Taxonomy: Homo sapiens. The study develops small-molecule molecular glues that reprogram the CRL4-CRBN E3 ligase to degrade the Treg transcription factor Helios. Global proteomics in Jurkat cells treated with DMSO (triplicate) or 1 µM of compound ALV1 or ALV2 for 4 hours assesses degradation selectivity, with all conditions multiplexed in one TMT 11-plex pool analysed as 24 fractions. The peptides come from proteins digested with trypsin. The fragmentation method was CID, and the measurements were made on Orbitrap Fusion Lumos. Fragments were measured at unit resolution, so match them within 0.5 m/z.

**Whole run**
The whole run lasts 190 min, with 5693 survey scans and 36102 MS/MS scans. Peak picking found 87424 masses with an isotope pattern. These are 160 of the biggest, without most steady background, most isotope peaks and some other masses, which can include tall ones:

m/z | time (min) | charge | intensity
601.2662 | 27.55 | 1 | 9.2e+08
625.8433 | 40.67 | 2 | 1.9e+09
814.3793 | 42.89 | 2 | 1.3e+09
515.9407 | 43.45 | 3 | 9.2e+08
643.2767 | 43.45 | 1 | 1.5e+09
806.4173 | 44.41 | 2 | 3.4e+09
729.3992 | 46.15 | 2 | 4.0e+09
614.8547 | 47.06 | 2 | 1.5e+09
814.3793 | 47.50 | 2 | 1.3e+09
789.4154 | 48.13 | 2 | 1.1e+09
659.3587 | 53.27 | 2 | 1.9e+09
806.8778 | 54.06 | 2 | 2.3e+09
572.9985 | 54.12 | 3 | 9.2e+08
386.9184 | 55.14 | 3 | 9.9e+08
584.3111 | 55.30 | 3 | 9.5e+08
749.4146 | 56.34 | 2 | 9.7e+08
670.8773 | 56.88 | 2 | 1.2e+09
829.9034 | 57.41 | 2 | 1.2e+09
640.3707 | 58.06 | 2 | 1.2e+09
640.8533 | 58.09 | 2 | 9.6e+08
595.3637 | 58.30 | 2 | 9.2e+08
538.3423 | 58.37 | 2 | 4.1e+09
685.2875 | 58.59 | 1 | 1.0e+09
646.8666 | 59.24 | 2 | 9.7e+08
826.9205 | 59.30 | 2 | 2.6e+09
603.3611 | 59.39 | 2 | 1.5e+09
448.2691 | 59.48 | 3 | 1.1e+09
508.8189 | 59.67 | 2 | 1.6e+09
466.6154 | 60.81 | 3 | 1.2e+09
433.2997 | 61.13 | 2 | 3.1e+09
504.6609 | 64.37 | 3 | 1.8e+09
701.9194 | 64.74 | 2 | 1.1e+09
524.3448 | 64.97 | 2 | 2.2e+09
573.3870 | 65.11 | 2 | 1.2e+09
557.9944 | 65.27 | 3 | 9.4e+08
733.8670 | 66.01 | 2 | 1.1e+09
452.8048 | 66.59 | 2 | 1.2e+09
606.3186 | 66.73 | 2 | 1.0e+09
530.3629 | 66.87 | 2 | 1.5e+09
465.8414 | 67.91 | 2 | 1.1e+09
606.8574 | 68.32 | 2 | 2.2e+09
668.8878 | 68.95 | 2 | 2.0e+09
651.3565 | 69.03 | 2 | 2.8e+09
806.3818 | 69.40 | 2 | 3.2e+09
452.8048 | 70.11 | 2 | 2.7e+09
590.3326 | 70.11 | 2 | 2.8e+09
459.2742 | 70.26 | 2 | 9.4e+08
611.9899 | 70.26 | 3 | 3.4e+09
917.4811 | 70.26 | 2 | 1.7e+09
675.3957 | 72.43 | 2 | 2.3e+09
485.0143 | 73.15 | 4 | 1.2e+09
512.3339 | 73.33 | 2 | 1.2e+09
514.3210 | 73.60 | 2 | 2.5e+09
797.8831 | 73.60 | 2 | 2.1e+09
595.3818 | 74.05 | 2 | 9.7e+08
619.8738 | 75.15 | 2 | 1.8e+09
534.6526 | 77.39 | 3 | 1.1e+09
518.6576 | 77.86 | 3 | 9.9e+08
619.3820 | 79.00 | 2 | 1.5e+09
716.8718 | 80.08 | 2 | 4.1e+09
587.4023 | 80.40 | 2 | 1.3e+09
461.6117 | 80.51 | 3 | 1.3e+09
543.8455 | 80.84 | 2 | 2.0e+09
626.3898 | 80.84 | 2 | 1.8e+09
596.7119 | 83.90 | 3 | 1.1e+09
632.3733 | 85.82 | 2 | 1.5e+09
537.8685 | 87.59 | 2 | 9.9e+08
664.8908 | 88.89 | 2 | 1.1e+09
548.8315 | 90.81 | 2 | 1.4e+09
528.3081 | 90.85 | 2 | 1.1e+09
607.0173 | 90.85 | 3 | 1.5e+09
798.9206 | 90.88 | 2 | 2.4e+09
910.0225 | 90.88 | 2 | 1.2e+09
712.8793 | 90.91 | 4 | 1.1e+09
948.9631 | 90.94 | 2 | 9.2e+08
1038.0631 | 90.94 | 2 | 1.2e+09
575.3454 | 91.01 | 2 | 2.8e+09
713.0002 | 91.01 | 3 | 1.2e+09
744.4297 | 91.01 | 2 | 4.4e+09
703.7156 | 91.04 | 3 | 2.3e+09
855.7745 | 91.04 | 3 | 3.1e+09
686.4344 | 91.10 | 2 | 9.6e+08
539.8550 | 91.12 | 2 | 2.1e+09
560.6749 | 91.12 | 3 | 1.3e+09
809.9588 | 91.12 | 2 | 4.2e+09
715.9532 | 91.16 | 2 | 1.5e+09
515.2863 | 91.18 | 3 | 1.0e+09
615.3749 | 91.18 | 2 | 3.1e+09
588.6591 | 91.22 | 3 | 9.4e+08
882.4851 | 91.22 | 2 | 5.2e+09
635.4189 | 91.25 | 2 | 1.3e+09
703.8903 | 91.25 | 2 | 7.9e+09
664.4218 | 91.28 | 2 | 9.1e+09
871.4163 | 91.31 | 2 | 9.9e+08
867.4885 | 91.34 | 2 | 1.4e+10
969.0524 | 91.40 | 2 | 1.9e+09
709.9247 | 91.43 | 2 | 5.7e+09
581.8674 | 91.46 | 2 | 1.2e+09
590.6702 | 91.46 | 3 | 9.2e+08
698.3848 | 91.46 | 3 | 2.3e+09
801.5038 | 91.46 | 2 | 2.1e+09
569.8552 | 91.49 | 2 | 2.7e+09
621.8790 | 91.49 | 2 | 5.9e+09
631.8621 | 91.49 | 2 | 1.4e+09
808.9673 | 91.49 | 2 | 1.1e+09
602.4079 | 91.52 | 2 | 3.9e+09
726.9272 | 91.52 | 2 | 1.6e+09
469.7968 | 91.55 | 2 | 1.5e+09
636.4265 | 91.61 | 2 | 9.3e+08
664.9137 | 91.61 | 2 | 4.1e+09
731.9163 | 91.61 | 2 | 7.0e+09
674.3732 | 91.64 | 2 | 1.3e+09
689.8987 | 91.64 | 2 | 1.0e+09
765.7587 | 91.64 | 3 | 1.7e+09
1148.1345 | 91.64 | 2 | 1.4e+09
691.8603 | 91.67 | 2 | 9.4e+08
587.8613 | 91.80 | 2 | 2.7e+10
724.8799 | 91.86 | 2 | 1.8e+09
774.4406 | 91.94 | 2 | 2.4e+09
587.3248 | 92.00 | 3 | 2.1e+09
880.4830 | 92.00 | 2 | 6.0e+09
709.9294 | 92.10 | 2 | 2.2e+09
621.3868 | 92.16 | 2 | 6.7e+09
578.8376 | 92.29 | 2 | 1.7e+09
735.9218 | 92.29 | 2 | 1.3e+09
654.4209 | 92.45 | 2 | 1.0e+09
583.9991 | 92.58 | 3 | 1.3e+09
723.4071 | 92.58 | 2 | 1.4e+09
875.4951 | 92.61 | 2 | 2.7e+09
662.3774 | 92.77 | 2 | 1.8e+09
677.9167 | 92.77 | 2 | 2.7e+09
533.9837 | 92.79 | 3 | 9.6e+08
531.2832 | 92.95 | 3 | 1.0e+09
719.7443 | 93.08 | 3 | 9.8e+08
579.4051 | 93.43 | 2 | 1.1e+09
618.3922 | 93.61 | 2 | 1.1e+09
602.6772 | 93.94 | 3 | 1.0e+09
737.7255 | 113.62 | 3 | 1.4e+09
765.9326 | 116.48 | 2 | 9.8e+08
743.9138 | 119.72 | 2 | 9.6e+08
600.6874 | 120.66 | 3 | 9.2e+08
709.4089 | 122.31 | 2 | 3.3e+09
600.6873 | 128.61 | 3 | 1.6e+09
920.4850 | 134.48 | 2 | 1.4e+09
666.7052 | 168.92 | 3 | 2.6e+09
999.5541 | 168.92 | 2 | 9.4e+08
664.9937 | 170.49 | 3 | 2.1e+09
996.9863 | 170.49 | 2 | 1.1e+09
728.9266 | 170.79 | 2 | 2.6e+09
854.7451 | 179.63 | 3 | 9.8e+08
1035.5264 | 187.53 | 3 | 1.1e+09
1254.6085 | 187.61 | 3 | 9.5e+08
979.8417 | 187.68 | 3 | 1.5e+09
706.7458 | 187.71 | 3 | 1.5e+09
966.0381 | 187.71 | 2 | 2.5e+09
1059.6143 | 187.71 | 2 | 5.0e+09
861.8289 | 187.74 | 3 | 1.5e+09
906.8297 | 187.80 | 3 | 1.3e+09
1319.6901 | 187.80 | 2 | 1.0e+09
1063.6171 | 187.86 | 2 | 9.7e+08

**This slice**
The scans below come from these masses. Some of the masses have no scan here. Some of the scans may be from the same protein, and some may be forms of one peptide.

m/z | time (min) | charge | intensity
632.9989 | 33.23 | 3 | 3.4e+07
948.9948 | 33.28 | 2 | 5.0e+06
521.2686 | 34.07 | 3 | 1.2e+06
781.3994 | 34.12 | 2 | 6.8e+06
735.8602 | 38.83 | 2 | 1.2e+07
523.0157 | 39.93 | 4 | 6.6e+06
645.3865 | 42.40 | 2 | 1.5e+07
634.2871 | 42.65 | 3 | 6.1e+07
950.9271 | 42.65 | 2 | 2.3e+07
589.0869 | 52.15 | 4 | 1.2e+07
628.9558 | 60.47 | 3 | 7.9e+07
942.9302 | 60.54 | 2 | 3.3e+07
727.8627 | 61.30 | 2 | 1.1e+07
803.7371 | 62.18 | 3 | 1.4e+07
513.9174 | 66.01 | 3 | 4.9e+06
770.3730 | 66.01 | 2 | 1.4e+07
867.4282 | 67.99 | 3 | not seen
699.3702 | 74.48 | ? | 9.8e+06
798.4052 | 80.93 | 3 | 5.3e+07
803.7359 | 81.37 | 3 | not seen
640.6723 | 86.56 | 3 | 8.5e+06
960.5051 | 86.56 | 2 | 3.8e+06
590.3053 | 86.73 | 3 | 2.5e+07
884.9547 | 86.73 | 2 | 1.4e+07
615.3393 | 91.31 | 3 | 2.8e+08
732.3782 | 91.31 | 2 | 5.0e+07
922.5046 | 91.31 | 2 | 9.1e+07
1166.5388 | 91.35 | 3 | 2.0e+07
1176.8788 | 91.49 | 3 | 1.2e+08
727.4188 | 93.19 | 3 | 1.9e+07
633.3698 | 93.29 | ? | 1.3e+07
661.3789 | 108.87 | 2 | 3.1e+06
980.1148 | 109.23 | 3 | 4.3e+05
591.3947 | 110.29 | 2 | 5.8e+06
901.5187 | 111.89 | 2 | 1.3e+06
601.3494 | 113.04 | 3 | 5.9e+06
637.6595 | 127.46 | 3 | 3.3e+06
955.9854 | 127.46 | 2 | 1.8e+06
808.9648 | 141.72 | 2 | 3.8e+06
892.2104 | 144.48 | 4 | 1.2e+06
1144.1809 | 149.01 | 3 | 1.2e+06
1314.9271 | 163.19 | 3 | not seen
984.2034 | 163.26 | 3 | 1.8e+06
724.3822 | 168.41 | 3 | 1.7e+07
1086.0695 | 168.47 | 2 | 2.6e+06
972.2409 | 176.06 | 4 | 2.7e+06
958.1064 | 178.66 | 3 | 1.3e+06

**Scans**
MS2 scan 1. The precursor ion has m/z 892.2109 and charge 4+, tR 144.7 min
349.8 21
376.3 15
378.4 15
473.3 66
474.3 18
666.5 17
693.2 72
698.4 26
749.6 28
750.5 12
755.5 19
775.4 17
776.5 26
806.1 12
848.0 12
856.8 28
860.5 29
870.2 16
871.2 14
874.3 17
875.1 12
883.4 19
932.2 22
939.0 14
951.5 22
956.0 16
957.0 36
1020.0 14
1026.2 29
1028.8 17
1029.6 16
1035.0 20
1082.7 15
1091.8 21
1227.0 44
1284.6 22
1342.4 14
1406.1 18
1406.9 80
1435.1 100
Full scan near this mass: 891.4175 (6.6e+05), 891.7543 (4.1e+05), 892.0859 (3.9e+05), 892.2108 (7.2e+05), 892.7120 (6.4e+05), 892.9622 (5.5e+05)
Call: [TMT6plex]-NLSVQVSEANLIGTGTSEHWVDDEGPQPK[TMT6plex]
Certainty: strong, 90%
Close rivals: n/a
Peak assignments:
349.8	y4^2+
376.3	y1
378.4	y5^2+
473.3	y2
474.3	y2 isotope
693.2	b11^2+
698.4	y4
749.6	b12^2+
755.5	y5
848.0	b15-H2O^2+
951.5	b17^2+
956.0	y15^2+
1035.0	y17^2+
1082.7	y18-H2O^2+
1091.8	y18^2+
1227.0	b21^2+
1284.6	b22^2+
1406.1	b24^2+
1435.1	b25^2+

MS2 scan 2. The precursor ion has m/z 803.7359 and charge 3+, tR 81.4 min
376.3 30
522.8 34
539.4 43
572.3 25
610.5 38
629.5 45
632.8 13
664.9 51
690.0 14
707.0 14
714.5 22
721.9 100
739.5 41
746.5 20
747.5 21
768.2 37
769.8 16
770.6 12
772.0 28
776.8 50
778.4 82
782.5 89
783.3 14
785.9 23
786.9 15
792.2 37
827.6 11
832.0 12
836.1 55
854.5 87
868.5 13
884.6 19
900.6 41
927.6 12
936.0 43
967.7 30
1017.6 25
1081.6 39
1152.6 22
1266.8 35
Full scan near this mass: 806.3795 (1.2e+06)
Call: [TMT6plex]-EM[Oxidation]IQHC[Carbamidomethyl]VNANIDEAYK[TMT6plex]
Certainty: very strong, 99%
Close rivals: n/a
Peak assignments:
376.3	y1
522.8	b6^2+
539.4	y2
572.3	b7^2+
610.5	y3
629.5	b8^2+
664.9	b9^2+
721.9	b10^2+
739.5	y4
747.5	b4
778.4	b11^2+
832.0	y12^2+
836.1	b12^2+
854.5	y5
884.6	b5
900.6	b13^2+
936.0	b14^2+
967.7	y6
1081.6	y7
1152.6	y8
1266.8	y9

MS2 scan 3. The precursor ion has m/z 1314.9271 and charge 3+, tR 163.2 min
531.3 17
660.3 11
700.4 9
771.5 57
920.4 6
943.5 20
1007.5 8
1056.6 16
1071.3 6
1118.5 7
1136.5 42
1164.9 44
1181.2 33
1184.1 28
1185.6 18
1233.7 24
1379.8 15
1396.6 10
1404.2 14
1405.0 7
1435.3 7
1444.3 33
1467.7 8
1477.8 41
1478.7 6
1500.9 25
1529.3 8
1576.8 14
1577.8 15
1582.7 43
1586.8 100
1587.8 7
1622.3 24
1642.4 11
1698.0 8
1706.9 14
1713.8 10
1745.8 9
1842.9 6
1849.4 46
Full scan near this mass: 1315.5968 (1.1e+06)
Call: [TMT6plex]-GEDEPYSEPYADYGGLQEHVYEEIGDAPELDAR
Certainty: very strong, 99%
Close rivals: n/a
Peak assignments:
531.3	b3
660.3	b4
700.4	y6
771.5	y7
920.4	b6
943.5	y9
1007.5	b7
1056.6	y10
1071.3	y19^2+
1118.5	b8-H2O
1136.5	b8
1181.2	y21^2+
1184.1	b19^2+
1185.6	y11
1233.7	b20^2+ or b9
1379.8	b22^2+
1396.6	b10
1404.2	y25^2+
1435.3	b23-H2O^2+
1444.3	b23^2+
1467.7	b11
1477.8	y13
1478.7	y13 isotope
1500.9	b24^2+
1529.3	b25^2+
1576.8	y14
1577.8	b26-H2O^2+
1582.7	b12
1586.8	b26^2+
1622.3	b27^2+
1642.4	y29^2+
1698.0	y30-H2O^2+
1706.9	y30^2+
1713.8	y15
1745.8	b13
1842.9	y16
1849.4	b31^2+

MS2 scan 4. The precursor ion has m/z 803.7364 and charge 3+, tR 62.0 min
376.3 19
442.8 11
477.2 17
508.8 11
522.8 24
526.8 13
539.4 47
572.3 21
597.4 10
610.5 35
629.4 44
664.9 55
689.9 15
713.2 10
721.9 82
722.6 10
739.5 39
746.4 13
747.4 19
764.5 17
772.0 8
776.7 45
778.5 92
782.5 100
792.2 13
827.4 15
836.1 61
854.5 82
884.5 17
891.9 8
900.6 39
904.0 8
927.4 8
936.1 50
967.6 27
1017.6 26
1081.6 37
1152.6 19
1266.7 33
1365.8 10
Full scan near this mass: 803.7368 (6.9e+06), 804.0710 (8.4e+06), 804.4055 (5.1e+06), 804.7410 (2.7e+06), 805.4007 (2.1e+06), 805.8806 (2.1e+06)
Same precursor as scan 2, but 19 min earlier. The peaks in common include that scan's y2, y3, y4, y5, y6, y7, y8 and y9.
Call: [TMT6plex]-EM[Oxidation]IQHC[Carbamidomethyl]VNANIDEAYK[TMT6plex]
Certainty: very strong, 99%
Close rivals: n/a
Peak assignments:
376.3	y1
442.8	b5^2+
522.8	b6^2+
539.4	y2
572.3	b7^2+
610.5	y3
629.4	b8^2+
664.9	b9^2+
721.9	b10^2+
739.5	y4
747.4	b4
778.5	b11^2+
836.1	b12^2+
854.5	y5
884.5	b5
900.6	b13^2+
936.1	b14^2+
967.6	y6
1081.6	y7
1152.6	y8
1266.7	y9
1365.8	y10

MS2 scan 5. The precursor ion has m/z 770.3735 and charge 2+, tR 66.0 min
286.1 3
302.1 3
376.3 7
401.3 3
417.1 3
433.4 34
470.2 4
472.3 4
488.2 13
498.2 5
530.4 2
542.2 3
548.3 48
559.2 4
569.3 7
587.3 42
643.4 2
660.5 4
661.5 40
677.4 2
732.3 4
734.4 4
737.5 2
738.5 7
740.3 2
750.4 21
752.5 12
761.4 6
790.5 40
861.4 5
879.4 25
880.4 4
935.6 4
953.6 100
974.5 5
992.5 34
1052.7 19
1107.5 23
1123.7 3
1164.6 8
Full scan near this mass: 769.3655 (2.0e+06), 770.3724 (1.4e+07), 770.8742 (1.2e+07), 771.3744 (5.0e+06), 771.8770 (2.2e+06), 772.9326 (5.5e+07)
Call: DADDAVYELDGK[TMT6plex]
Certainty: very strong, 99%
Close rivals: n/a
Peak assignments:
302.1	b3
376.3	y1
417.1	b4
433.4	y2
470.2	b5-H2O
488.2	b5
530.4	y3-H2O
548.3	y3
559.2	a6
569.3	b6-H2O
587.3	b6
643.4	y4-H2O
661.5	y4
677.4	y10^2+
732.3	b7-H2O
750.4	b7
761.4	prec-H2O^2+
790.5	y5
861.4	b8-H2O
879.4	b8
880.4	b8 isotope
935.6	y6-H2O
953.6	y6
974.5	b9-H2O
992.5	b9
1052.7	y7
1107.5	b10
1123.7	y8
1164.6	b11

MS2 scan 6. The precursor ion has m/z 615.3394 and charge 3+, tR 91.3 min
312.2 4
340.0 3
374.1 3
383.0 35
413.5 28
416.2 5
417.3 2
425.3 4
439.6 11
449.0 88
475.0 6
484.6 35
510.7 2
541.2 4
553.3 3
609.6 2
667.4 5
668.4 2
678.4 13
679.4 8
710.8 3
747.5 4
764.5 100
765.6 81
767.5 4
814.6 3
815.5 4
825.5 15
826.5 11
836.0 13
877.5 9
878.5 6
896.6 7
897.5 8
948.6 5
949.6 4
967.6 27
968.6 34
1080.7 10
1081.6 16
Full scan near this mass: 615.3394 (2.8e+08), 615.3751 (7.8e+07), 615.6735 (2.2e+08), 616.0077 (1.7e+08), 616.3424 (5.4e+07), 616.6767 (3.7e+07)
Call: [TMT6plex]-EYVGFAALPNQLHR
Certainty: very strong, 99%
Close rivals: n/a
Peak assignments:
312.2	y2
383.0	y6^2+
413.5	b5^2+
425.3	y3
439.6	y7^2+
449.0	b6^2+
475.0	y8^2+
484.6	b7^2+
553.3	y4
667.4	y5
668.4	y5 isotope
678.4	b4
747.5	y6-NH3
764.5	y6
825.5	b5
877.5	y7
896.6	b6
948.6	y8
967.6	b7
1080.7	b8

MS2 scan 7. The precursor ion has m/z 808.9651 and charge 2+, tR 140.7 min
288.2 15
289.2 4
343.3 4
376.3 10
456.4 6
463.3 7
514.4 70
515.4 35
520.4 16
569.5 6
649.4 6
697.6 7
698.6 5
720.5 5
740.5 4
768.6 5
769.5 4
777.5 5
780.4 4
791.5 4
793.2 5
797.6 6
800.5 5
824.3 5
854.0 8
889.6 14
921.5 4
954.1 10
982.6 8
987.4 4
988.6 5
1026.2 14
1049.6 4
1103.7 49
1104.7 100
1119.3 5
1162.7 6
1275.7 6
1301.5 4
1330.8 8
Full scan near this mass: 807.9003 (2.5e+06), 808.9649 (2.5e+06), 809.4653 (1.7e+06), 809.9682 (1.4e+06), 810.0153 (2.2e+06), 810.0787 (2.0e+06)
Call: [TMT6plex]-LLLQAGYDPELR
Certainty: very strong, 99%
Close rivals: n/a
Peak assignments:
288.2	y2
343.3	b1
456.4	b2
514.4	y4
569.5	b3
697.6	b4
740.5	a5
768.6	b5
797.6	a6
988.6	b7
1103.7	b8

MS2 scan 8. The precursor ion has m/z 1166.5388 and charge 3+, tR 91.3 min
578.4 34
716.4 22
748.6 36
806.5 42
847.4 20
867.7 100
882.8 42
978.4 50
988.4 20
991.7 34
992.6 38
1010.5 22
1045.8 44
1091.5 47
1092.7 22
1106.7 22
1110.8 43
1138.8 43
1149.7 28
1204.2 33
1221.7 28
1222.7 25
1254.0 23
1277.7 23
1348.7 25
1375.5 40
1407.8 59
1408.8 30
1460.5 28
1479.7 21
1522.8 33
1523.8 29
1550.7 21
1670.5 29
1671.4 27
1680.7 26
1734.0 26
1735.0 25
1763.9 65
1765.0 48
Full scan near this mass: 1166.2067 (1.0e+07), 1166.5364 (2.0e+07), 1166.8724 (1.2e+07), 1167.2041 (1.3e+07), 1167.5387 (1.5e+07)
Call: [TMT6plex]-NNEEMMIGEAMAETGHDGETENEGITTK[TMT6plex] picked at isotope +1
Certainty: moderate, 80%
Close rivals: [TMT6plex]-NNEEMMIGEAMAETGHDGETEN[Deamidated]EGITTK[TMT6plex] [very weak, 15%]
The 1 Da shift has two readings: isotope or deamidation.
Peak assignments for the leading candidate:
578.4	y3
716.4	b4
748.6	y5
847.4	b5
978.4	b6
988.4	b16^2+
991.7	y7
1045.8	b17^2+
1091.5	b7
1092.7	b7 isotope
1110.8	y19^2+
1138.8	b19^2+
1221.7	y9
1222.7	y9 isotope
1254.0	b21^2+
1277.7	b9
1348.7	b10
1375.5	b23^2+
1407.8	y11
1408.8	y11 isotope
1460.5	b25^2+
1479.7	b11
1522.8	y12
1523.8	y12 isotope
1550.7	b12

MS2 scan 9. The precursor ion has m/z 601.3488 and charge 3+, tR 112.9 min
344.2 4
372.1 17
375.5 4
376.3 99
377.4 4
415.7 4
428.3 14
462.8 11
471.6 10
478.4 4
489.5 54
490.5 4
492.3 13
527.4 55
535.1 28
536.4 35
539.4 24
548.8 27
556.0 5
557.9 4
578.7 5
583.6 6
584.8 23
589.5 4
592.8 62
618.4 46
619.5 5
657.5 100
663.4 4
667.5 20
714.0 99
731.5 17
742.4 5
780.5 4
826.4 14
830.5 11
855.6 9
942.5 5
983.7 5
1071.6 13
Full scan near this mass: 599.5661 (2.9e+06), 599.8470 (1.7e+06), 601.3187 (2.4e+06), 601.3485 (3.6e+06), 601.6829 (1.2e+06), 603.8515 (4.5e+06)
Call: [TMT6plex]-APSAADLSEIEIK[TMT6plex]
Certainty: very strong, 99%
Close rivals: n/a
Peak assignments:
372.1	b6^2+
376.3	y1
377.4	y1 isotope
428.3	b7^2+
462.8	b8-H2O^2+
471.6	b8^2+
489.5	y2
490.5	y2 isotope
527.4	b9-H2O^2+
536.4	b9^2+
539.4	b4-NH3
592.8	b10^2+
618.4	y3
619.5	y3 isotope
657.5	b11^2+
714.0	b12^2+
731.5	y4
742.4	b6
855.6	b7
942.5	b8
1071.6	b9

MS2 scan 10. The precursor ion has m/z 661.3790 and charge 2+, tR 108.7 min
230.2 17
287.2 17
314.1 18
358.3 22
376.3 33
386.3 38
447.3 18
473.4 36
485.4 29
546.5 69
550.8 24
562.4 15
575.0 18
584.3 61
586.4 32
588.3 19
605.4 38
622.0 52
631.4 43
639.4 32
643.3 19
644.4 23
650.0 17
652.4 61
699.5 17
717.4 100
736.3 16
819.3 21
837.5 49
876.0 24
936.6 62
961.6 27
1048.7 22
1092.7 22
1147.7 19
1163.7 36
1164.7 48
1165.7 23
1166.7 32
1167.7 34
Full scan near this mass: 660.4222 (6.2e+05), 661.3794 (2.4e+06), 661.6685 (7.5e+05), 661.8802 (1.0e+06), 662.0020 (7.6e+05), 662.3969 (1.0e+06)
Call: [TMT6plex]-GVVTMPFSVR
Certainty: very strong, 99%
Close rivals: n/a
Peak assignments:
287.2	b1
358.3	a2
386.3	b2
485.4	b3
586.4	b4
588.3	y5-NH3
605.4	y5
652.4	prec-H2O^2+
699.5	b5-H2O
717.4	b5
736.3	y6
837.5	y7
936.6	y8
961.6	b7
1048.7	b8
1147.7	b9

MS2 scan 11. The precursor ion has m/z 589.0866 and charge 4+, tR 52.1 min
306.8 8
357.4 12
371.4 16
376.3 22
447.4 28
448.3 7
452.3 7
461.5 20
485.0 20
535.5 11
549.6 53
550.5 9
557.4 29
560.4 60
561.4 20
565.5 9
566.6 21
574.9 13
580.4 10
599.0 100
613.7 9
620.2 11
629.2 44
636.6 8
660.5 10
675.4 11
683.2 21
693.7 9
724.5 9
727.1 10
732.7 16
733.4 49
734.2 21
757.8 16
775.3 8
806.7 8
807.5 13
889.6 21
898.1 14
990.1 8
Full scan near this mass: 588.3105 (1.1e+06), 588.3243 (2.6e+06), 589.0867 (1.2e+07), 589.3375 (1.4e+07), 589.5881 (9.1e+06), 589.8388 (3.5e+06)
Call: [TMT6plex]-RPEEVQEQRPSLDLAK[TMT6plex]
Certainty: very strong, 99%
Close rivals: n/a
Peak assignments:
306.8	b3^2+
371.4	b4^2+
376.3	y1
447.4	y2
448.3	y2 isotope
461.5	b9^3+
485.0	b6^2+
549.6	b7^2+
560.4	y3
561.4	y3 isotope
599.0	b13^3+
613.7	b8^2+
629.2	y9^2+
636.6	b14^3+
675.4	y4
693.7	y10^2+
724.5	b4-NH3
757.8	y11^2+

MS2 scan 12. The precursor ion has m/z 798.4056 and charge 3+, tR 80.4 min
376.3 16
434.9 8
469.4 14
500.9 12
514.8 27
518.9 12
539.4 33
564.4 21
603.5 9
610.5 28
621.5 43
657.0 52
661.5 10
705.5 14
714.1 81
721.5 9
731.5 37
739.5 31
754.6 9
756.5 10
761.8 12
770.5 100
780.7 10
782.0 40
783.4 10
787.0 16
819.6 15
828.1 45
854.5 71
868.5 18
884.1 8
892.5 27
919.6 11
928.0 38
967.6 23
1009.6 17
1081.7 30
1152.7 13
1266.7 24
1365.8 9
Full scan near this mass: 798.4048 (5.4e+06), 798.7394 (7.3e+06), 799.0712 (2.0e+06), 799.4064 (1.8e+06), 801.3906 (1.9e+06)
Against scan 2, the neutral mass is about 15.99 Da lighter. Recurring here: scan 2's y2, y3, y4, y5, y6, y7, y8 and y9. Shifted by that mass, divided by the ion's charge: that scan's b4 to 731.5, b5 to 868.5, b6^2+ to 514.8, b7^2+ to 564.4, b8^2+ to 621.5.
Call: [TMT6plex]-EMIQHC[Carbamidomethyl]VNANIDEAYK[TMT6plex]
Certainty: very strong, 99%
Close rivals: n/a
Peak assignments:
376.3	y1
434.9	b5^2+
514.8	b6^2+
539.4	y2
564.4	b7^2+
603.5	b3
610.5	y3
621.5	b8^2+
657.0	b9^2+
714.1	b10^2+
721.5	y4-H2O
731.5	b4
739.5	y4
754.6	y11-H2O^2+
770.5	b11^2+
828.1	b12^2+
854.5	y5
868.5	b5
892.5	b13^2+
928.0	b14^2+
967.6	y6
1081.7	y7
1152.7	y8
1266.7	y9
1365.8	y10

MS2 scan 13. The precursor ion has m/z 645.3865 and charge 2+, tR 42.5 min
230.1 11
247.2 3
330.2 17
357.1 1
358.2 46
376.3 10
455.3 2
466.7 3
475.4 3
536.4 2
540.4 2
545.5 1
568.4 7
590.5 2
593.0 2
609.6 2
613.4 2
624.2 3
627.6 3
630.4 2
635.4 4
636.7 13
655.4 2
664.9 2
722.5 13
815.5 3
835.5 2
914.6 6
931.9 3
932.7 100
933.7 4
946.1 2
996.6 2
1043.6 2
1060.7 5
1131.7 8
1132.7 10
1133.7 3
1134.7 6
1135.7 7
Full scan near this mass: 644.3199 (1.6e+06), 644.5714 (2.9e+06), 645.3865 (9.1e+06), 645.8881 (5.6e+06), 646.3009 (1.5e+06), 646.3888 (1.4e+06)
Call: [TMT6plex]-QPISC[Carbamidomethyl]VK[TMT6plex]
Certainty: very strong, 99%
Close rivals: n/a
Peak assignments:
330.2	a1
358.2	b1
376.3	y1
455.3	b2
475.4	y2
568.4	b3
635.4	y3
636.7	prec-H2O^2+
722.5	y4
815.5	b5
932.7	y6
933.7	y6 isotope

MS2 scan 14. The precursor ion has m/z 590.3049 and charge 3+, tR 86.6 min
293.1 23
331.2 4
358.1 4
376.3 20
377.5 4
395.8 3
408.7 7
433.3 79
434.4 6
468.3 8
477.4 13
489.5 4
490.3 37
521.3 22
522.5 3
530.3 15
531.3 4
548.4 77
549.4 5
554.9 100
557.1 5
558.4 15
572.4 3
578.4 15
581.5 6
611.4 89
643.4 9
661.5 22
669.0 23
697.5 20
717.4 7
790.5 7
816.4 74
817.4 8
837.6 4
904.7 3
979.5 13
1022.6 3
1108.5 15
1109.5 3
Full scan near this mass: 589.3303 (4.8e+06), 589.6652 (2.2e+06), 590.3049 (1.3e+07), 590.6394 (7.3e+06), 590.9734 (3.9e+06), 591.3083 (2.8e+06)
Compared with scan 5, this peptide measures about 229.16 Da heavier. Shared peaks include scan 5's y1, y2, y3, y4 and y5. Moved by the same mass: that scan's b5 to 717.4, b6 to 816.4, b7 to 979.5, b8 to 1108.5.
Call: [TMT6plex]-DADDAVYELDGK[TMT6plex]
Certainty: very strong, 99%
Close rivals: n/a
Peak assignments:
331.2	y4^2+
376.3	y1
377.5	y1 isotope
395.8	y5^2+
408.7	b6^2+
433.3	y2
434.4	y2 isotope
468.3	y6-H2O^2+
477.4	y6^2+
490.3	b7^2+
530.3	y3-H2O
548.4	y3
549.4	y3 isotope
554.9	b8^2+
611.4	b9^2+
643.4	y4-H2O
661.5	y4
669.0	b10^2+
697.5	b11^2+
717.4	b5
790.5	y5
816.4	b6
817.4	b6 isotope
979.5	b7
1108.5	b8
1109.5	b8 isotope

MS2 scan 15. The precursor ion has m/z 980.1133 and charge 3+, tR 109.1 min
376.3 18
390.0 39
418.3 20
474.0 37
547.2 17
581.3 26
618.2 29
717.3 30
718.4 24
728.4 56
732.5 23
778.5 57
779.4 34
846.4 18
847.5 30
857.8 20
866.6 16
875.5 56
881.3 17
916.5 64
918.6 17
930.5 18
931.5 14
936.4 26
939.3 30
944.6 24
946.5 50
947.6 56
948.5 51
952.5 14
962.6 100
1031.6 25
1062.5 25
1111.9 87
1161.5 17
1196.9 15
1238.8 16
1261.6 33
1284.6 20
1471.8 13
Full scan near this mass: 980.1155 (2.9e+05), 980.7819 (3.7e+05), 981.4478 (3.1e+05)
Call: [Acetyl]-M[Oxidation]EVEAVC[Carbamidomethyl]GGAGEVEAQDSDPAPAFSK[TMT6plex]
Certainty: strong, 90%
Close rivals: n/a
Peak assignments:
376.3	y1
390.0	y5^2+ or a3
418.3	b3
474.0	y7^2+
547.2	b4
618.2	b5
717.3	b6
778.5	y5
779.4	y5 isotope
939.3	b18^2+ or y16^2+
946.5	y7
1031.6	y19^2+
1062.5	b10
1111.9	y20^2+
1161.5	y21^2+
1196.9	y22^2+
1238.8	b24^2+
1261.6	y23^2+

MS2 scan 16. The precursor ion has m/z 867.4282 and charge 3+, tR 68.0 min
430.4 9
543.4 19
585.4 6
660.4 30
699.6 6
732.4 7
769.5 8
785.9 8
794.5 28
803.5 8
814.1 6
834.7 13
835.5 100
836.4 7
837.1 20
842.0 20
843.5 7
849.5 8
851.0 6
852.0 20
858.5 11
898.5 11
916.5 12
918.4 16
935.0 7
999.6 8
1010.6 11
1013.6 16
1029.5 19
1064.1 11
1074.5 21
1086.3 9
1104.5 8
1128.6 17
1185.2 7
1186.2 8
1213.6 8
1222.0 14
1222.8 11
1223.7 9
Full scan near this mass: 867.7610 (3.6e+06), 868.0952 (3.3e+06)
Call: [TMT6plex]-SLLPEEDRNNVGEGEEEELGR
Certainty: very strong, 99%
Close rivals: n/a
Peak assignments:
430.4	b2
543.4	b3
699.6	b10^2+
732.4	y6
769.5	b5
794.5	y14^2+
842.0	b13^2+
852.0	y15^2+
898.5	b6
916.5	y16^2+
918.4	y8
935.0	b15^2+
999.6	b16^2+
1013.6	b7
1029.5	y18^2+ or y9-H2O
1064.1	b17^2+
1086.3	y19^2+
1104.5	y10
1128.6	b18^2+
1185.2	b19^2+
1213.6	b20^2+

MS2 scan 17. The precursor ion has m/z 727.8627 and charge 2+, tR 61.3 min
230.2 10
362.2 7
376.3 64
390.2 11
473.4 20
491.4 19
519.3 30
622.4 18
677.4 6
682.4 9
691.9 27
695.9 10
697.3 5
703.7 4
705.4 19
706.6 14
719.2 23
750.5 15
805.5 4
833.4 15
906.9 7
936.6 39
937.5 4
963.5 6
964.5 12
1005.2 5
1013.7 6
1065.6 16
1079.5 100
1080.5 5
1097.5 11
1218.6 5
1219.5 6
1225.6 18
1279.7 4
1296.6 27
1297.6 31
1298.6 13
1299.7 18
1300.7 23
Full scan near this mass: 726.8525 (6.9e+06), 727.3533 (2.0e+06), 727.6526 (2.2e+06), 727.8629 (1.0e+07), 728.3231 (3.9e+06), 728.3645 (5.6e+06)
Call: [TMT6plex]-C[Carbamidomethyl]EWQMDK[TMT6plex]
Certainty: very strong, 99%
Close rivals: n/a
Peak assignments:
362.2	a1
376.3	y1
390.2	b1
473.4	y2-H2O
491.4	y2 or a2
519.3	b2
622.4	y3
677.4	a3
705.4	b3
719.2	prec-H2O^2+
750.5	y4
805.5	a4
833.4	b4
936.6	y5
937.5	y5 isotope
964.5	b5
1065.6	y6
1079.5	b6
1080.5	b6 isotope

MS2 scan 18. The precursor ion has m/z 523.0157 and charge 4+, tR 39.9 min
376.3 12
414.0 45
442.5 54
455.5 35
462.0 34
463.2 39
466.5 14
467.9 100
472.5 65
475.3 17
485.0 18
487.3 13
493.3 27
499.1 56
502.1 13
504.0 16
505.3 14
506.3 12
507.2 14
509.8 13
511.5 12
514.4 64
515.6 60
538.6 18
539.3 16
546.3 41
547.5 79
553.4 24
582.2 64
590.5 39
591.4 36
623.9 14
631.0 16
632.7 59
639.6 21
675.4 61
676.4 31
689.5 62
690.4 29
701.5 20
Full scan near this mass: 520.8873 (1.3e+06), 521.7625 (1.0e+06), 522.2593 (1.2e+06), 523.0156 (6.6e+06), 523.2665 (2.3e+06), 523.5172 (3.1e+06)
Call: [TMT6plex]-EGSSVHGLPSPHEAWNR
Certainty: very strong, 99%
Close rivals: n/a
Peak assignments:
414.0	b6^2+
442.5	b7^2+
467.9	y12^3+
475.3	y3 or a3
499.1	b8^2+ or y8^2+
546.3	y4
547.5	y9^2+ or b9^2+
632.7	y11^2+
639.6	b11^2+
675.4	y5
676.4	y5 isotope
689.5	b5
690.4	b5 isotope

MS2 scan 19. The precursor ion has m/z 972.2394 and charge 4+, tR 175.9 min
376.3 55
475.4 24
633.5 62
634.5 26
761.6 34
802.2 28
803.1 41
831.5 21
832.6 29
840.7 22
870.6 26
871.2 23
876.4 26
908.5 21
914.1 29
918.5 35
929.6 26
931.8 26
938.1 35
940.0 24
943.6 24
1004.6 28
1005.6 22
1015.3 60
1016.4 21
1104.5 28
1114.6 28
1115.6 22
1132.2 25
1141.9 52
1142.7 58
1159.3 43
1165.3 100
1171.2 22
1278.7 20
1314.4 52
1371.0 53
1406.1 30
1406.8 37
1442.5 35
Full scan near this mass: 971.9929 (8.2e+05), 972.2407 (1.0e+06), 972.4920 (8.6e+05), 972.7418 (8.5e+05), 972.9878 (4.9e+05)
Call: [TMT6plex]-QTQDESPVYC[Carbamidomethyl]LEFN[Deamidated]SQQTQLLAAGDAQGTVK[TMT6plex]
Certainty: very weak, 30%
Close rivals: [TMT6plex]-QTQDESPVYC[Carbamidomethyl]LEFNSQQTQLLAAGDAQGTVK[TMT6plex] picked at isotope +1 [very weak, 30%]; [TMT6plex]-QTQDESPVYC[Carbamidomethyl]LEFNSQQTQ[Deamidated]LLAAGDAQGTVK[TMT6plex] [very weak, 10%]; [TMT6plex]-QTQDESPVYC[Carbamidomethyl]LEFNSQQ[Deamidated]TQLLAAGDAQGTVK[TMT6plex] [very weak, 5%]; something unlisted [very weak, 25%]
The 1 Da shift has two readings: isotope or deamidation.
Peak assignments for the leading candidate:
376.3	y1
475.4	y2
633.5	y4
634.5	y4 isotope
761.6	y5
831.5	b5
832.6	y6
914.1	b13^2+
918.5	b6
929.6	y16^2+ or y7-H2O
1004.6	y8
1005.6	y8 isotope
1015.3	b15^2+
1104.5	y19^2+
1114.6	b8
1115.6	b8 isotope
1314.4	b20^2+
1371.0	b21^2+
1406.1	b22^2+

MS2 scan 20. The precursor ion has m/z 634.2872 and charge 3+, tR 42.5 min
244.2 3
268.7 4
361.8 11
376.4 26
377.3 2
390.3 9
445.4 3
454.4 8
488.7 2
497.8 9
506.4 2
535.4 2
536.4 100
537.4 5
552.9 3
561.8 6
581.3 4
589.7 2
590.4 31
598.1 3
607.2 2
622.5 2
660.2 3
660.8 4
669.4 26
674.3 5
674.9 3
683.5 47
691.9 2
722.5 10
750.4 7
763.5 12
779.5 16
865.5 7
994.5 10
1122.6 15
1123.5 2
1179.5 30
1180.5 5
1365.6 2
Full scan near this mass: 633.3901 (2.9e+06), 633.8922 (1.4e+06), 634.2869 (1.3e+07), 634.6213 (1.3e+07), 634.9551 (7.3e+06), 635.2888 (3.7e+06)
Call: [TMT6plex]-M[Oxidation]EDEDEQGWC[Carbamidomethyl]K[TMT6plex]
Certainty: very strong, 99%
Close rivals: n/a
Peak assignments:
268.7	y2^2+
361.8	y3^2+
376.4	y1
377.3	b1
390.3	y4^2+
445.4	y5-H2O^2+
454.4	y5^2+
497.8	b6^2+
506.4	b2
536.4	y2
537.4	y2 isotope
552.9	b7-H2O^2+
561.8	b7^2+
581.3	b8-H2O^2+
590.4	b8^2+
674.3	b9-H2O^2+
683.5	b9^2+
722.5	y3
750.4	b4
779.5	y4
865.5	b5
994.5	b6
1122.6	b7
1123.5	b7 isotope
1179.5	b8
1180.5	b8 isotope
1365.6	b9

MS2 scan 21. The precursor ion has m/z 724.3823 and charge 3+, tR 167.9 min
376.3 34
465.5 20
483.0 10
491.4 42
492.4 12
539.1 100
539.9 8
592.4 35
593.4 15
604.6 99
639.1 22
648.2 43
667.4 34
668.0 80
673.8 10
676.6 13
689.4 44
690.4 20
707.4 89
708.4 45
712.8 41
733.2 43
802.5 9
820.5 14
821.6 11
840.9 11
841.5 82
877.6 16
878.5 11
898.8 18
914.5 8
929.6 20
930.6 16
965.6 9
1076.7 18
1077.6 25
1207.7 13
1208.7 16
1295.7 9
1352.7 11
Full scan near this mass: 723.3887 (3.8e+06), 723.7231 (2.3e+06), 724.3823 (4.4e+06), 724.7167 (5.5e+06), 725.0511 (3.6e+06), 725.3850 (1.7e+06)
Call: [TMT6plex]-LTVEQEFMSGIDTDK[TMT6plex]
Certainty: very strong, 99%
Close rivals: n/a
Peak assignments:
376.3	y1
465.5	b6^2+
483.0	y7^2+
491.4	y2
492.4	y2 isotope
539.1	b7^2+
592.4	y3
593.4	y3 isotope
604.6	b8^2+
639.1	b9-H2O^2+
648.2	b9^2+
667.4	b10-H2O^2+
676.6	b10^2+
689.4	y4-H2O
707.4	y4
708.4	y4 isotope
733.2	b11^2+
802.5	y5-H2O
820.5	y5
840.9	b13^2+
877.6	y6
878.5	y6 isotope
898.8	b14^2+
929.6	b6
1076.7	b7
1077.6	y8-H2O
1207.7	b8

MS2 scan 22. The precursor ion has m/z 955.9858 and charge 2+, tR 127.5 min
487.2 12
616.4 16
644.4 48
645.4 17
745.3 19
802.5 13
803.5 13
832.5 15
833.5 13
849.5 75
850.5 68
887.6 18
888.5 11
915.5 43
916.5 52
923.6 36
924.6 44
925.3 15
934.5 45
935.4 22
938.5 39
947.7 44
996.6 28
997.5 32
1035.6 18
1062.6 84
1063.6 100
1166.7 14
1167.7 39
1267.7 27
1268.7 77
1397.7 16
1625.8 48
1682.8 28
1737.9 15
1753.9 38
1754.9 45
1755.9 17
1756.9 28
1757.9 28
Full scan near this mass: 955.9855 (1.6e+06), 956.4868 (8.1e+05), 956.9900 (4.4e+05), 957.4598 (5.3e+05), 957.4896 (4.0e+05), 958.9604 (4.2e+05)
Call: [TMT6plex]-GPMETGLFPGSNATFR
Certainty: strong, 90%
Close rivals: n/a
Peak assignments:
487.2	a3
616.4	a4
644.4	b4
645.4	b4 isotope
745.3	b5
802.5	b6
832.5	y8-NH3
849.5	y8
887.6	a7
915.5	b7
996.6	y9
1062.6	b8
1166.7	y11
1267.7	y12

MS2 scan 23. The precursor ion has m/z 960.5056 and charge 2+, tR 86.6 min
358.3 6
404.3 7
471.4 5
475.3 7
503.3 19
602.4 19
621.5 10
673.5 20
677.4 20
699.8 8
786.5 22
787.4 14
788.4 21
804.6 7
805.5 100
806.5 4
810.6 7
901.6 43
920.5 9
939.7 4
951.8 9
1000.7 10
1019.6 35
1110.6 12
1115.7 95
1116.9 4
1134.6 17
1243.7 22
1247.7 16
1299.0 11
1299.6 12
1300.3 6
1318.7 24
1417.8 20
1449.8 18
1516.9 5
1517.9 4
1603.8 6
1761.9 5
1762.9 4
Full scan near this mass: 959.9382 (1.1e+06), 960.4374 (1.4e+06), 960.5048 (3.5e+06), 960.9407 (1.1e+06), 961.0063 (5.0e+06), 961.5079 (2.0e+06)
Call: [TMT6plex]-SSVVALDVDQPGANYR
Certainty: very strong, 99%
Close rivals: n/a
Peak assignments:
404.3	b2
475.3	a3
503.3	b3
602.4	b4
673.5	b5
677.4	y6
786.5	b6
787.4	b6 isotope
788.4	y7-NH3
805.5	y7
806.5	y7 isotope
901.6	b7
920.5	y8
951.8	prec-H2O^2+
1000.7	b8
1019.6	y9
1115.7	b9
1134.6	y10
1243.7	b10
1247.7	y11
1318.7	y12
1417.8	y13
1516.9	y14
1517.9	y14 isotope
1603.8	y15

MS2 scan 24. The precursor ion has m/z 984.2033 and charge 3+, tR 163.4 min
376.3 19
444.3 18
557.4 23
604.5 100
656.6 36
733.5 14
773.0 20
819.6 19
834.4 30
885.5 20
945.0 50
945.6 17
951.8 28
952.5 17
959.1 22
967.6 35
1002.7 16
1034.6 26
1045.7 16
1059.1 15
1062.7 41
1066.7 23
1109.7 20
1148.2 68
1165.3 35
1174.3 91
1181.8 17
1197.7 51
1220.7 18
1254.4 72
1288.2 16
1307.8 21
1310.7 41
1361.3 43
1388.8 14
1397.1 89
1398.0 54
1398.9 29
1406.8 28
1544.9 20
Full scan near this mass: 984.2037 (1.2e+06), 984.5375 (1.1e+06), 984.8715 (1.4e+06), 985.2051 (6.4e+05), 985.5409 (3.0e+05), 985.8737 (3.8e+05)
Call: [TMT6plex]-TILVYSRPPC[Carbamidomethyl]QPQFSLTEPMK[TMT6plex]
Certainty: very strong, 99%
Close rivals: n/a
Peak assignments:
376.3	y1
444.3	b2
557.4	b3
604.5	y3
656.6	b4
733.5	y4
773.0	b11^2+
819.6	b5
834.4	y5
885.5	b13^2+
945.0	y14^2+
959.1	b14^2+
1002.7	b15^2+
1034.6	y7
1045.7	b7-NH3
1059.1	b16^2+
1062.7	b7
1066.7	y16^2+
1109.7	b17^2+
1148.2	y17^2+
1165.3	b18-H2O^2+
1174.3	b18^2+
1181.8	y8
1197.7	y18^2+
1254.4	y19^2+
1288.2	b20^2+
1310.7	y20^2+
1388.8	y10-H2O or a10
1406.8	y10
1544.9	b11

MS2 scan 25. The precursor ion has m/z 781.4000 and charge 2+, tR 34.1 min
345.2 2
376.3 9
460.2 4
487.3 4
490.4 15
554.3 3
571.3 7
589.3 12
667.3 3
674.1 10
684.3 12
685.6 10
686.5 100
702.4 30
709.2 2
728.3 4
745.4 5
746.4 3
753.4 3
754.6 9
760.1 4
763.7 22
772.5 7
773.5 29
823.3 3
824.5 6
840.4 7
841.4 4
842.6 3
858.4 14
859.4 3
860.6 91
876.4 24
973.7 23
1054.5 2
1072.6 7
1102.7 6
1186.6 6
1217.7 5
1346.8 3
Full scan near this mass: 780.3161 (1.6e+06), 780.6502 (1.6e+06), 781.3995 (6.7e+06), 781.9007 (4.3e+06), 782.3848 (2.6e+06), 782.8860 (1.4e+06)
Call: SQEDEISSPVNK[TMT6plex]
Certainty: very strong, 99%
Close rivals: n/a
Peak assignments:
345.2	b3
376.3	y1
460.2	b4
490.4	y2
571.3	b5-H2O
589.3	b5 or y3
674.1	y10^2+
684.3	b6-H2O
686.5	y4
702.4	b6
773.5	y5
858.4	b8-H2O
860.6	y6
876.4	b8
973.7	y7
1054.5	b10-H2O
1072.6	b10
1102.7	y8
1186.6	b11
1217.7	y9
1346.8	y10

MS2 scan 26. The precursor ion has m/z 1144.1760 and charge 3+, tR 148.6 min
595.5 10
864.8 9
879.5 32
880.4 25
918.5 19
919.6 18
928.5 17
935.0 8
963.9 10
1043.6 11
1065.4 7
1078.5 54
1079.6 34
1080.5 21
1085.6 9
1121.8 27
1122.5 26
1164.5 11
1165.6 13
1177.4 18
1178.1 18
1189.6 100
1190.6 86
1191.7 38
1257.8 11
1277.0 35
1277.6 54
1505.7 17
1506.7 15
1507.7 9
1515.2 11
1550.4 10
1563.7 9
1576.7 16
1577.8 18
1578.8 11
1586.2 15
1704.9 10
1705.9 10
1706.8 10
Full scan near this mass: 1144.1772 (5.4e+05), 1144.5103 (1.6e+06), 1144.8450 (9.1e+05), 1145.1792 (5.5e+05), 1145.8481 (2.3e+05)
Call: [TMT6plex]-AESQC[Carbamidomethyl]LC[Carbamidomethyl]PSGWAGAYC[Carbamidomethyl]DVPNVSC[Carbamidomethyl]DIAASR
Certainty: strong, 90%
Close rivals: n/a
Peak assignments:
595.5	y11^2+
879.5	y8
918.5	b6
963.9	y18^2+
1078.5	b7
1079.6	b7 isotope
1121.8	b18^2+
1177.4	y22^2+
1189.6	y11
1190.6	y11 isotope
1277.0	b21^2+
1505.7	b11
1506.7	b11 isotope
1563.7	y14
1576.7	b12
1577.8	b12 isotope
1704.9	b14
1705.9	b14 isotope

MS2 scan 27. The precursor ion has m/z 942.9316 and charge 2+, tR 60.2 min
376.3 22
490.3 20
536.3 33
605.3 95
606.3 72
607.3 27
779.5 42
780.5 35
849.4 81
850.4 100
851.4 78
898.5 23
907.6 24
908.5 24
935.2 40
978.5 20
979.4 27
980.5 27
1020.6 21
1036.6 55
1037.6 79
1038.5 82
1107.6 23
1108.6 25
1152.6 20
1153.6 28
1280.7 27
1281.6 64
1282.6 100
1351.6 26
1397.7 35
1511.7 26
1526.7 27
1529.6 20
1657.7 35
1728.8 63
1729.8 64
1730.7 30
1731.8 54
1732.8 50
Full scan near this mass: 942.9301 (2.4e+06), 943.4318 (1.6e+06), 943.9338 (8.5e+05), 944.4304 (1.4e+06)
Against scan 20, this peptide measures about 15.99 Da lighter. Shared peaks include that scan's y1, y2 and y4. Shifted by that mass: scan 20's b2 to 490.3, b5 to 849.4, b6 to 978.5.
Call: [TMT6plex]-MEDEDEQGWC[Carbamidomethyl]K[TMT6plex]
Certainty: very strong, 99%
Close rivals: n/a
Peak assignments:
376.3	y1
490.3	b2
536.3	y2
605.3	b3
779.5	y4
849.4	b5
907.6	y5
978.5	b6
1036.6	y6
1280.7	y8

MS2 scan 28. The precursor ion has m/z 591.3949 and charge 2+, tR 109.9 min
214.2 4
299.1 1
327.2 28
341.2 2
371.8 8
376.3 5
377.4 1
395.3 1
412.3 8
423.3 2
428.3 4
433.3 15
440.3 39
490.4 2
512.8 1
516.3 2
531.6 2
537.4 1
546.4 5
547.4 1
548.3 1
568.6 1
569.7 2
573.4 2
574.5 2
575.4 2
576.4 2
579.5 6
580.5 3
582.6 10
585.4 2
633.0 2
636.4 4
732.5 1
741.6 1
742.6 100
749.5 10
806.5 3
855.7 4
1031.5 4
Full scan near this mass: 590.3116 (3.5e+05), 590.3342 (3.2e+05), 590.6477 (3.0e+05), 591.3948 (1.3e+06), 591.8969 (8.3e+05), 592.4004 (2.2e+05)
Call: VNIIPVIGK[TMT6plex]
Certainty: very strong, 99%
Close rivals: n/a
Peak assignments:
214.2	b2
327.2	b3
371.8	y5^2+
376.3	y1
377.4	y1 isotope
412.3	a4
428.3	y6^2+
433.3	y2
440.3	b4
546.4	y3
547.4	y3 isotope
582.6	prec-H2O^2+
636.4	b6
742.6	y5
749.5	b7
806.5	b8
855.7	y6

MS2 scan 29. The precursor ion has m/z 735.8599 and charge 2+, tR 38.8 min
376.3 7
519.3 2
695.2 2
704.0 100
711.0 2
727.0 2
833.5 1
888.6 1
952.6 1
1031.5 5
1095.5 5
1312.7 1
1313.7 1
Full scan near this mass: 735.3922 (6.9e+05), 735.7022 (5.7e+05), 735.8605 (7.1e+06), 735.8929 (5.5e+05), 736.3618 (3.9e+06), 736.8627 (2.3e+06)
Against scan 17, this peptide measures about 15.99 Da heavier. Recurring here: that scan's b2, b4 and y1. Shifted by that mass: that scan's b6 to 1095.5.
Call: [TMT6plex]-C[Carbamidomethyl]EWQM[Oxidation]DK[TMT6plex]
Certainty: strong, 90%
Close rivals: n/a
Peak assignments:
376.3	y1
519.3	b2
727.0	prec-H2O^2+
833.5	b4
1095.5	b6

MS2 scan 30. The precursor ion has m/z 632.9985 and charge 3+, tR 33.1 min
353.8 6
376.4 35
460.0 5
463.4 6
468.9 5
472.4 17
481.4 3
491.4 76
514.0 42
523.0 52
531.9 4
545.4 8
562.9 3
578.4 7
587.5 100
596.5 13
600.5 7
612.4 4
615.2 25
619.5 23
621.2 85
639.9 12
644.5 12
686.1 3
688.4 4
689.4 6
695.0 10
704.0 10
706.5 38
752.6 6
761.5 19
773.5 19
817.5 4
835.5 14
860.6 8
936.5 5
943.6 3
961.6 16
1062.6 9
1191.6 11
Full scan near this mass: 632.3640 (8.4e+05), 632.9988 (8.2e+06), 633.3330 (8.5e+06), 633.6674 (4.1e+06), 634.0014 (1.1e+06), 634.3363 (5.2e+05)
Call: [TMT6plex]-SEVVESTTESQDK[TMT6plex]
Certainty: very strong, 99%
Close rivals: n/a
Peak assignments:
353.8	y4^2+
376.4	y1
460.0	y6-H2O^2+
468.9	y6^2+
472.4	b7-H2O^2+
481.4	b7^2+
491.4	y2
523.0	b8-H2O^2+
531.9	b8^2+
545.4	b3
562.9	y8^2+
587.5	b9-H2O^2+
596.5	b9^2+
619.5	y3
639.9	b10^2+
644.5	b4
688.4	y4-H2O
689.4	y4-NH3
695.0	b11-H2O^2+
704.0	b11^2+
706.5	y4
752.6	b12-H2O^2+
761.5	b12^2+
773.5	b5
817.5	y5-H2O
835.5	y5
860.6	b6
936.5	y6
943.6	b7-H2O
961.6	b7
1062.6	b8
1191.6	b9

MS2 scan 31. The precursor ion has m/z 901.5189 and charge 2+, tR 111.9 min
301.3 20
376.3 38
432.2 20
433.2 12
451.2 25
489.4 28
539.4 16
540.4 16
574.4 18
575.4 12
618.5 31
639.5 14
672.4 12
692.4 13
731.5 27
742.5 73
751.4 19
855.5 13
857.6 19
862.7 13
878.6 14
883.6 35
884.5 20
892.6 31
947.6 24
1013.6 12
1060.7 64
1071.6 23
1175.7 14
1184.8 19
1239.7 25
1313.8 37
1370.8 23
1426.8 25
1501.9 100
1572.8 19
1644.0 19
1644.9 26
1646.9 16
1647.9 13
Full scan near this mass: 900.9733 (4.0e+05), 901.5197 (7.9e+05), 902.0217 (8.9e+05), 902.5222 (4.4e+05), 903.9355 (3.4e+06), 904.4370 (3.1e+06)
The same neutral mass as scan 9, in a different charge state. Recurring here: that scan's b6, b7, b9, y1, y2, y3 and y4.
Call: [TMT6plex]-APSAADLSEIEIK[TMT6plex]
Certainty: very strong, 99%
Close rivals: n/a
Peak assignments:
301.3	b1
376.3	y1
489.4	y2
618.5	y3
731.5	y4
742.5	b6
751.4	y12^2+
855.5	b7
892.6	prec-H2O^2+
947.6	y6
1060.7	y7
1071.6	b9
1175.7	y8
1184.8	b10
1313.8	b11
1426.8	b12
1501.9	y12

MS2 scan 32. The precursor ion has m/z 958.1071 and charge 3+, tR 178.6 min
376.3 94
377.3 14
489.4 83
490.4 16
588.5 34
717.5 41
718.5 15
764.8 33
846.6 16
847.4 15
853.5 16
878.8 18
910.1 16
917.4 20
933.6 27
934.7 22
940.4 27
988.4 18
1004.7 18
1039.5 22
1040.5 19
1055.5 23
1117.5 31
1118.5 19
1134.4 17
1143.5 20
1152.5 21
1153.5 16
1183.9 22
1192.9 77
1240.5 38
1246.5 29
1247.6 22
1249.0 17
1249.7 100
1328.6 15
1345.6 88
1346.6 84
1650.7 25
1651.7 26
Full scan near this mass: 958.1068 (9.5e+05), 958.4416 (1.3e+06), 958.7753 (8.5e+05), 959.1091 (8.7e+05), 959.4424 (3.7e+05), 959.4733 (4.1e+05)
Call: NWDQEDEAEEVGTFSMASEEVLK[TMT6plex]
Certainty: very strong, 99%
Close rivals: n/a
Peak assignments:
376.3	y1
377.3	y1 isotope
489.4	y2
490.4	y2 isotope
588.5	y3
717.5	y4
718.5	y4 isotope
764.8	y12^2+
846.6	y5
878.8	y14^2+
917.4	b7
933.6	y6
988.4	b8
1004.7	y7
1117.5	b9
1118.5	b9 isotope
1192.9	b21^2+
1246.5	b10
1247.6	b10 isotope
1249.0	b22^2+
1328.6	b11-NH3
1345.6	b11
1346.6	b11 isotope
1650.7	b14
1651.7	b14 isotope

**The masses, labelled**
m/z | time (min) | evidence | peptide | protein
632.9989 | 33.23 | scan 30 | [TMT6plex]-SEVVESTTESQDK[TMT6plex] | RIF1
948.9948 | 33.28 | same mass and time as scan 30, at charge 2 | [TMT6plex]-SEVVESTTESQDK[TMT6plex] | RIF1
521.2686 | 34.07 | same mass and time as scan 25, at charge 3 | SQEDEISSPVNK[TMT6plex] | RIF1
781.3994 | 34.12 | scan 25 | SQEDEISSPVNK[TMT6plex] | RIF1
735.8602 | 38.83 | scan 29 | [TMT6plex]-C[Carbamidomethyl]EWQM[Oxidation]DK[TMT6plex] | INTS10
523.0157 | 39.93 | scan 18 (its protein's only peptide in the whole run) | [TMT6plex]-EGSSVHGLPSPHEAWNR | FBRSL1 (rests on one peptide)
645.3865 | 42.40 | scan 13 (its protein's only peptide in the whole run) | [TMT6plex]-QPISC[Carbamidomethyl]VK[TMT6plex] | NIFK (rests on one peptide)
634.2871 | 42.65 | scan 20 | [TMT6plex]-M[Oxidation]EDEDEQGWC[Carbamidomethyl]K[TMT6plex] | PACSIN2
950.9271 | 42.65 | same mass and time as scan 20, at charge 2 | [TMT6plex]-M[Oxidation]EDEDEQGWC[Carbamidomethyl]K[TMT6plex] | PACSIN2
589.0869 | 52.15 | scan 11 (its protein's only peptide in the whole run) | [TMT6plex]-RPEEVQEQRPSLDLAK[TMT6plex] | FAM53B (rests on one peptide)
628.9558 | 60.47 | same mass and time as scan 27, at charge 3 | [TMT6plex]-MEDEDEQGWC[Carbamidomethyl]K[TMT6plex] | PACSIN2
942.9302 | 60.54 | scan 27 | [TMT6plex]-MEDEDEQGWC[Carbamidomethyl]K[TMT6plex] | PACSIN2
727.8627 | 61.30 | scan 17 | [TMT6plex]-C[Carbamidomethyl]EWQMDK[TMT6plex] | INTS10
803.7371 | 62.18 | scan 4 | [TMT6plex]-EM[Oxidation]IQHC[Carbamidomethyl]VNANIDEAYK[TMT6plex] | RFC2
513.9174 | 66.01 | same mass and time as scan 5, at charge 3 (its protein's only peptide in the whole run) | DADDAVYELDGK[TMT6plex] | SRSF5 (rests on one peptide)
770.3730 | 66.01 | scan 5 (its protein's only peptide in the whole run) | DADDAVYELDGK[TMT6plex] | SRSF5 (rests on one peptide)
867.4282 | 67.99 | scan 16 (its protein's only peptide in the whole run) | [TMT6plex]-SLLPEEDRNNVGEGEEEELGR | FHIP1B (rests on one peptide)
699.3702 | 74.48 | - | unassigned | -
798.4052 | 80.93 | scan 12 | [TMT6plex]-EMIQHC[Carbamidomethyl]VNANIDEAYK[TMT6plex] | RFC2
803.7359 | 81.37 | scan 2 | [TMT6plex]-EM[Oxidation]IQHC[Carbamidomethyl]VNANIDEAYK[TMT6plex] | RFC2
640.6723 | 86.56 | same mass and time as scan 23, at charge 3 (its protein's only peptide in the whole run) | [TMT6plex]-SSVVALDVDQPGANYR | ZNF217 (rests on one peptide)
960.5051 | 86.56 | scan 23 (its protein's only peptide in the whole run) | [TMT6plex]-SSVVALDVDQPGANYR | ZNF217 (rests on one peptide)
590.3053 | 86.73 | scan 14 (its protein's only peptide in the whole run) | [TMT6plex]-DADDAVYELDGK[TMT6plex] | SRSF5 (rests on one peptide)
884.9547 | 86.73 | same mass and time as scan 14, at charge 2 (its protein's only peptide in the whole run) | [TMT6plex]-DADDAVYELDGK[TMT6plex] | SRSF5 (rests on one peptide)
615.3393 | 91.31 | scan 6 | [TMT6plex]-EYVGFAALPNQLHR | SEPTIN1
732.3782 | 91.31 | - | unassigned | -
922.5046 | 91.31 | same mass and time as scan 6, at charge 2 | [TMT6plex]-EYVGFAALPNQLHR | SEPTIN1
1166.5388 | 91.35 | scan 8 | [TMT6plex]-NNEEMMIGEAMAETGHDGETENEGITTK[TMT6plex] picked at isotope +1 (uncertain) | RIF1
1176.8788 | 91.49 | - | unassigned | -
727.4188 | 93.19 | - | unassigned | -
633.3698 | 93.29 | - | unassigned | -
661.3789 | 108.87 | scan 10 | [TMT6plex]-GVVTMPFSVR | ABCE1
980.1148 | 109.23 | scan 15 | [Acetyl]-M[Oxidation]EVEAVC[Carbamidomethyl]GGAGEVEAQDSDPAPAFSK[TMT6plex] | RFC2
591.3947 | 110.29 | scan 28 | VNIIPVIGK[TMT6plex] | SEPTIN1
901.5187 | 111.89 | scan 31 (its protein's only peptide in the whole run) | [TMT6plex]-APSAADLSEIEIK[TMT6plex] | SH3KBP1 (rests on one peptide)
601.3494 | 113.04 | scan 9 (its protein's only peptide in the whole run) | [TMT6plex]-APSAADLSEIEIK[TMT6plex] | SH3KBP1 (rests on one peptide)
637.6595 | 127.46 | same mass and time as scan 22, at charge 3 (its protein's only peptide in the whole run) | [TMT6plex]-GPMETGLFPGSNATFR | METTL8 (rests on one peptide)
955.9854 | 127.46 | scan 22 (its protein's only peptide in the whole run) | [TMT6plex]-GPMETGLFPGSNATFR | METTL8 (rests on one peptide)
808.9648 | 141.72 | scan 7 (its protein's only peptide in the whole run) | [TMT6plex]-LLLQAGYDPELR | PPP1R12C (rests on one peptide)
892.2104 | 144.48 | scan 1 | [TMT6plex]-NLSVQVSEANLIGTGTSEHWVDDEGPQPK[TMT6plex] | NOTCH2
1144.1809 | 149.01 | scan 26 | [TMT6plex]-AESQC[Carbamidomethyl]LC[Carbamidomethyl]PSGWAGAYC[Carbamidomethyl]DVPNVSC[Carbamidomethyl]DIAASR | NOTCH2
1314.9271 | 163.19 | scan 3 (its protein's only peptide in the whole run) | [TMT6plex]-GEDEPYSEPYADYGGLQEHVYEEIGDAPELDAR | APBA1 (rests on one peptide)
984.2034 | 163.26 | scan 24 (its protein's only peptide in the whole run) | [TMT6plex]-TILVYSRPPC[Carbamidomethyl]QPQFSLTEPMK[TMT6plex] | BABAM1 (rests on one peptide)
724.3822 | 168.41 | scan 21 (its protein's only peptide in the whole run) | [TMT6plex]-LTVEQEFMSGIDTDK[TMT6plex] | VPS33A (rests on one peptide)
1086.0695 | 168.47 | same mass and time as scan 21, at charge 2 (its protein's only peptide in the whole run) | [TMT6plex]-LTVEQEFMSGIDTDK[TMT6plex] | VPS33A (rests on one peptide)
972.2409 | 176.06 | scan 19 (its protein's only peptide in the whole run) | [TMT6plex]-QTQDESPVYC[Carbamidomethyl]LEFN[Deamidated]SQQTQLLAAGDAQGTVK[TMT6plex] (only a guess) | DYNC2I2, if the peptide is right (rests on one peptide)
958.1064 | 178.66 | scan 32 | NWDQEDEAEEVGTFSMASEEVLK[TMT6plex] | NUP50

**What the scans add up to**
- Scans 1 and 26: 2 peptides of Neurogenic locus notch homolog protein 2 (NOTCH2, Q04721). These scans cover residues 1083-1111 and 1739-1767 of its 2471 residues.
- Scans 2, 4, 12 and 15: 2 peptides of Replication factor C subunit 2 (RFC2, P35250). These scans cover residues 1-26 and 265-280 of its 354 residues.
- Scans 6 and 28: 2 peptides of Septin-1 (SEPTIN1, Q8WYJ6). These scans cover residues 9-22 and 168-176 of its 372 residues.
- Scans 8, 25 and 30: 3 peptides of Telomere-associated protein RIF1 (RIF1, Q5UIP0). These scans cover residues 1422-1434, 2020-2047 and 2189-2200 of its 2472 residues.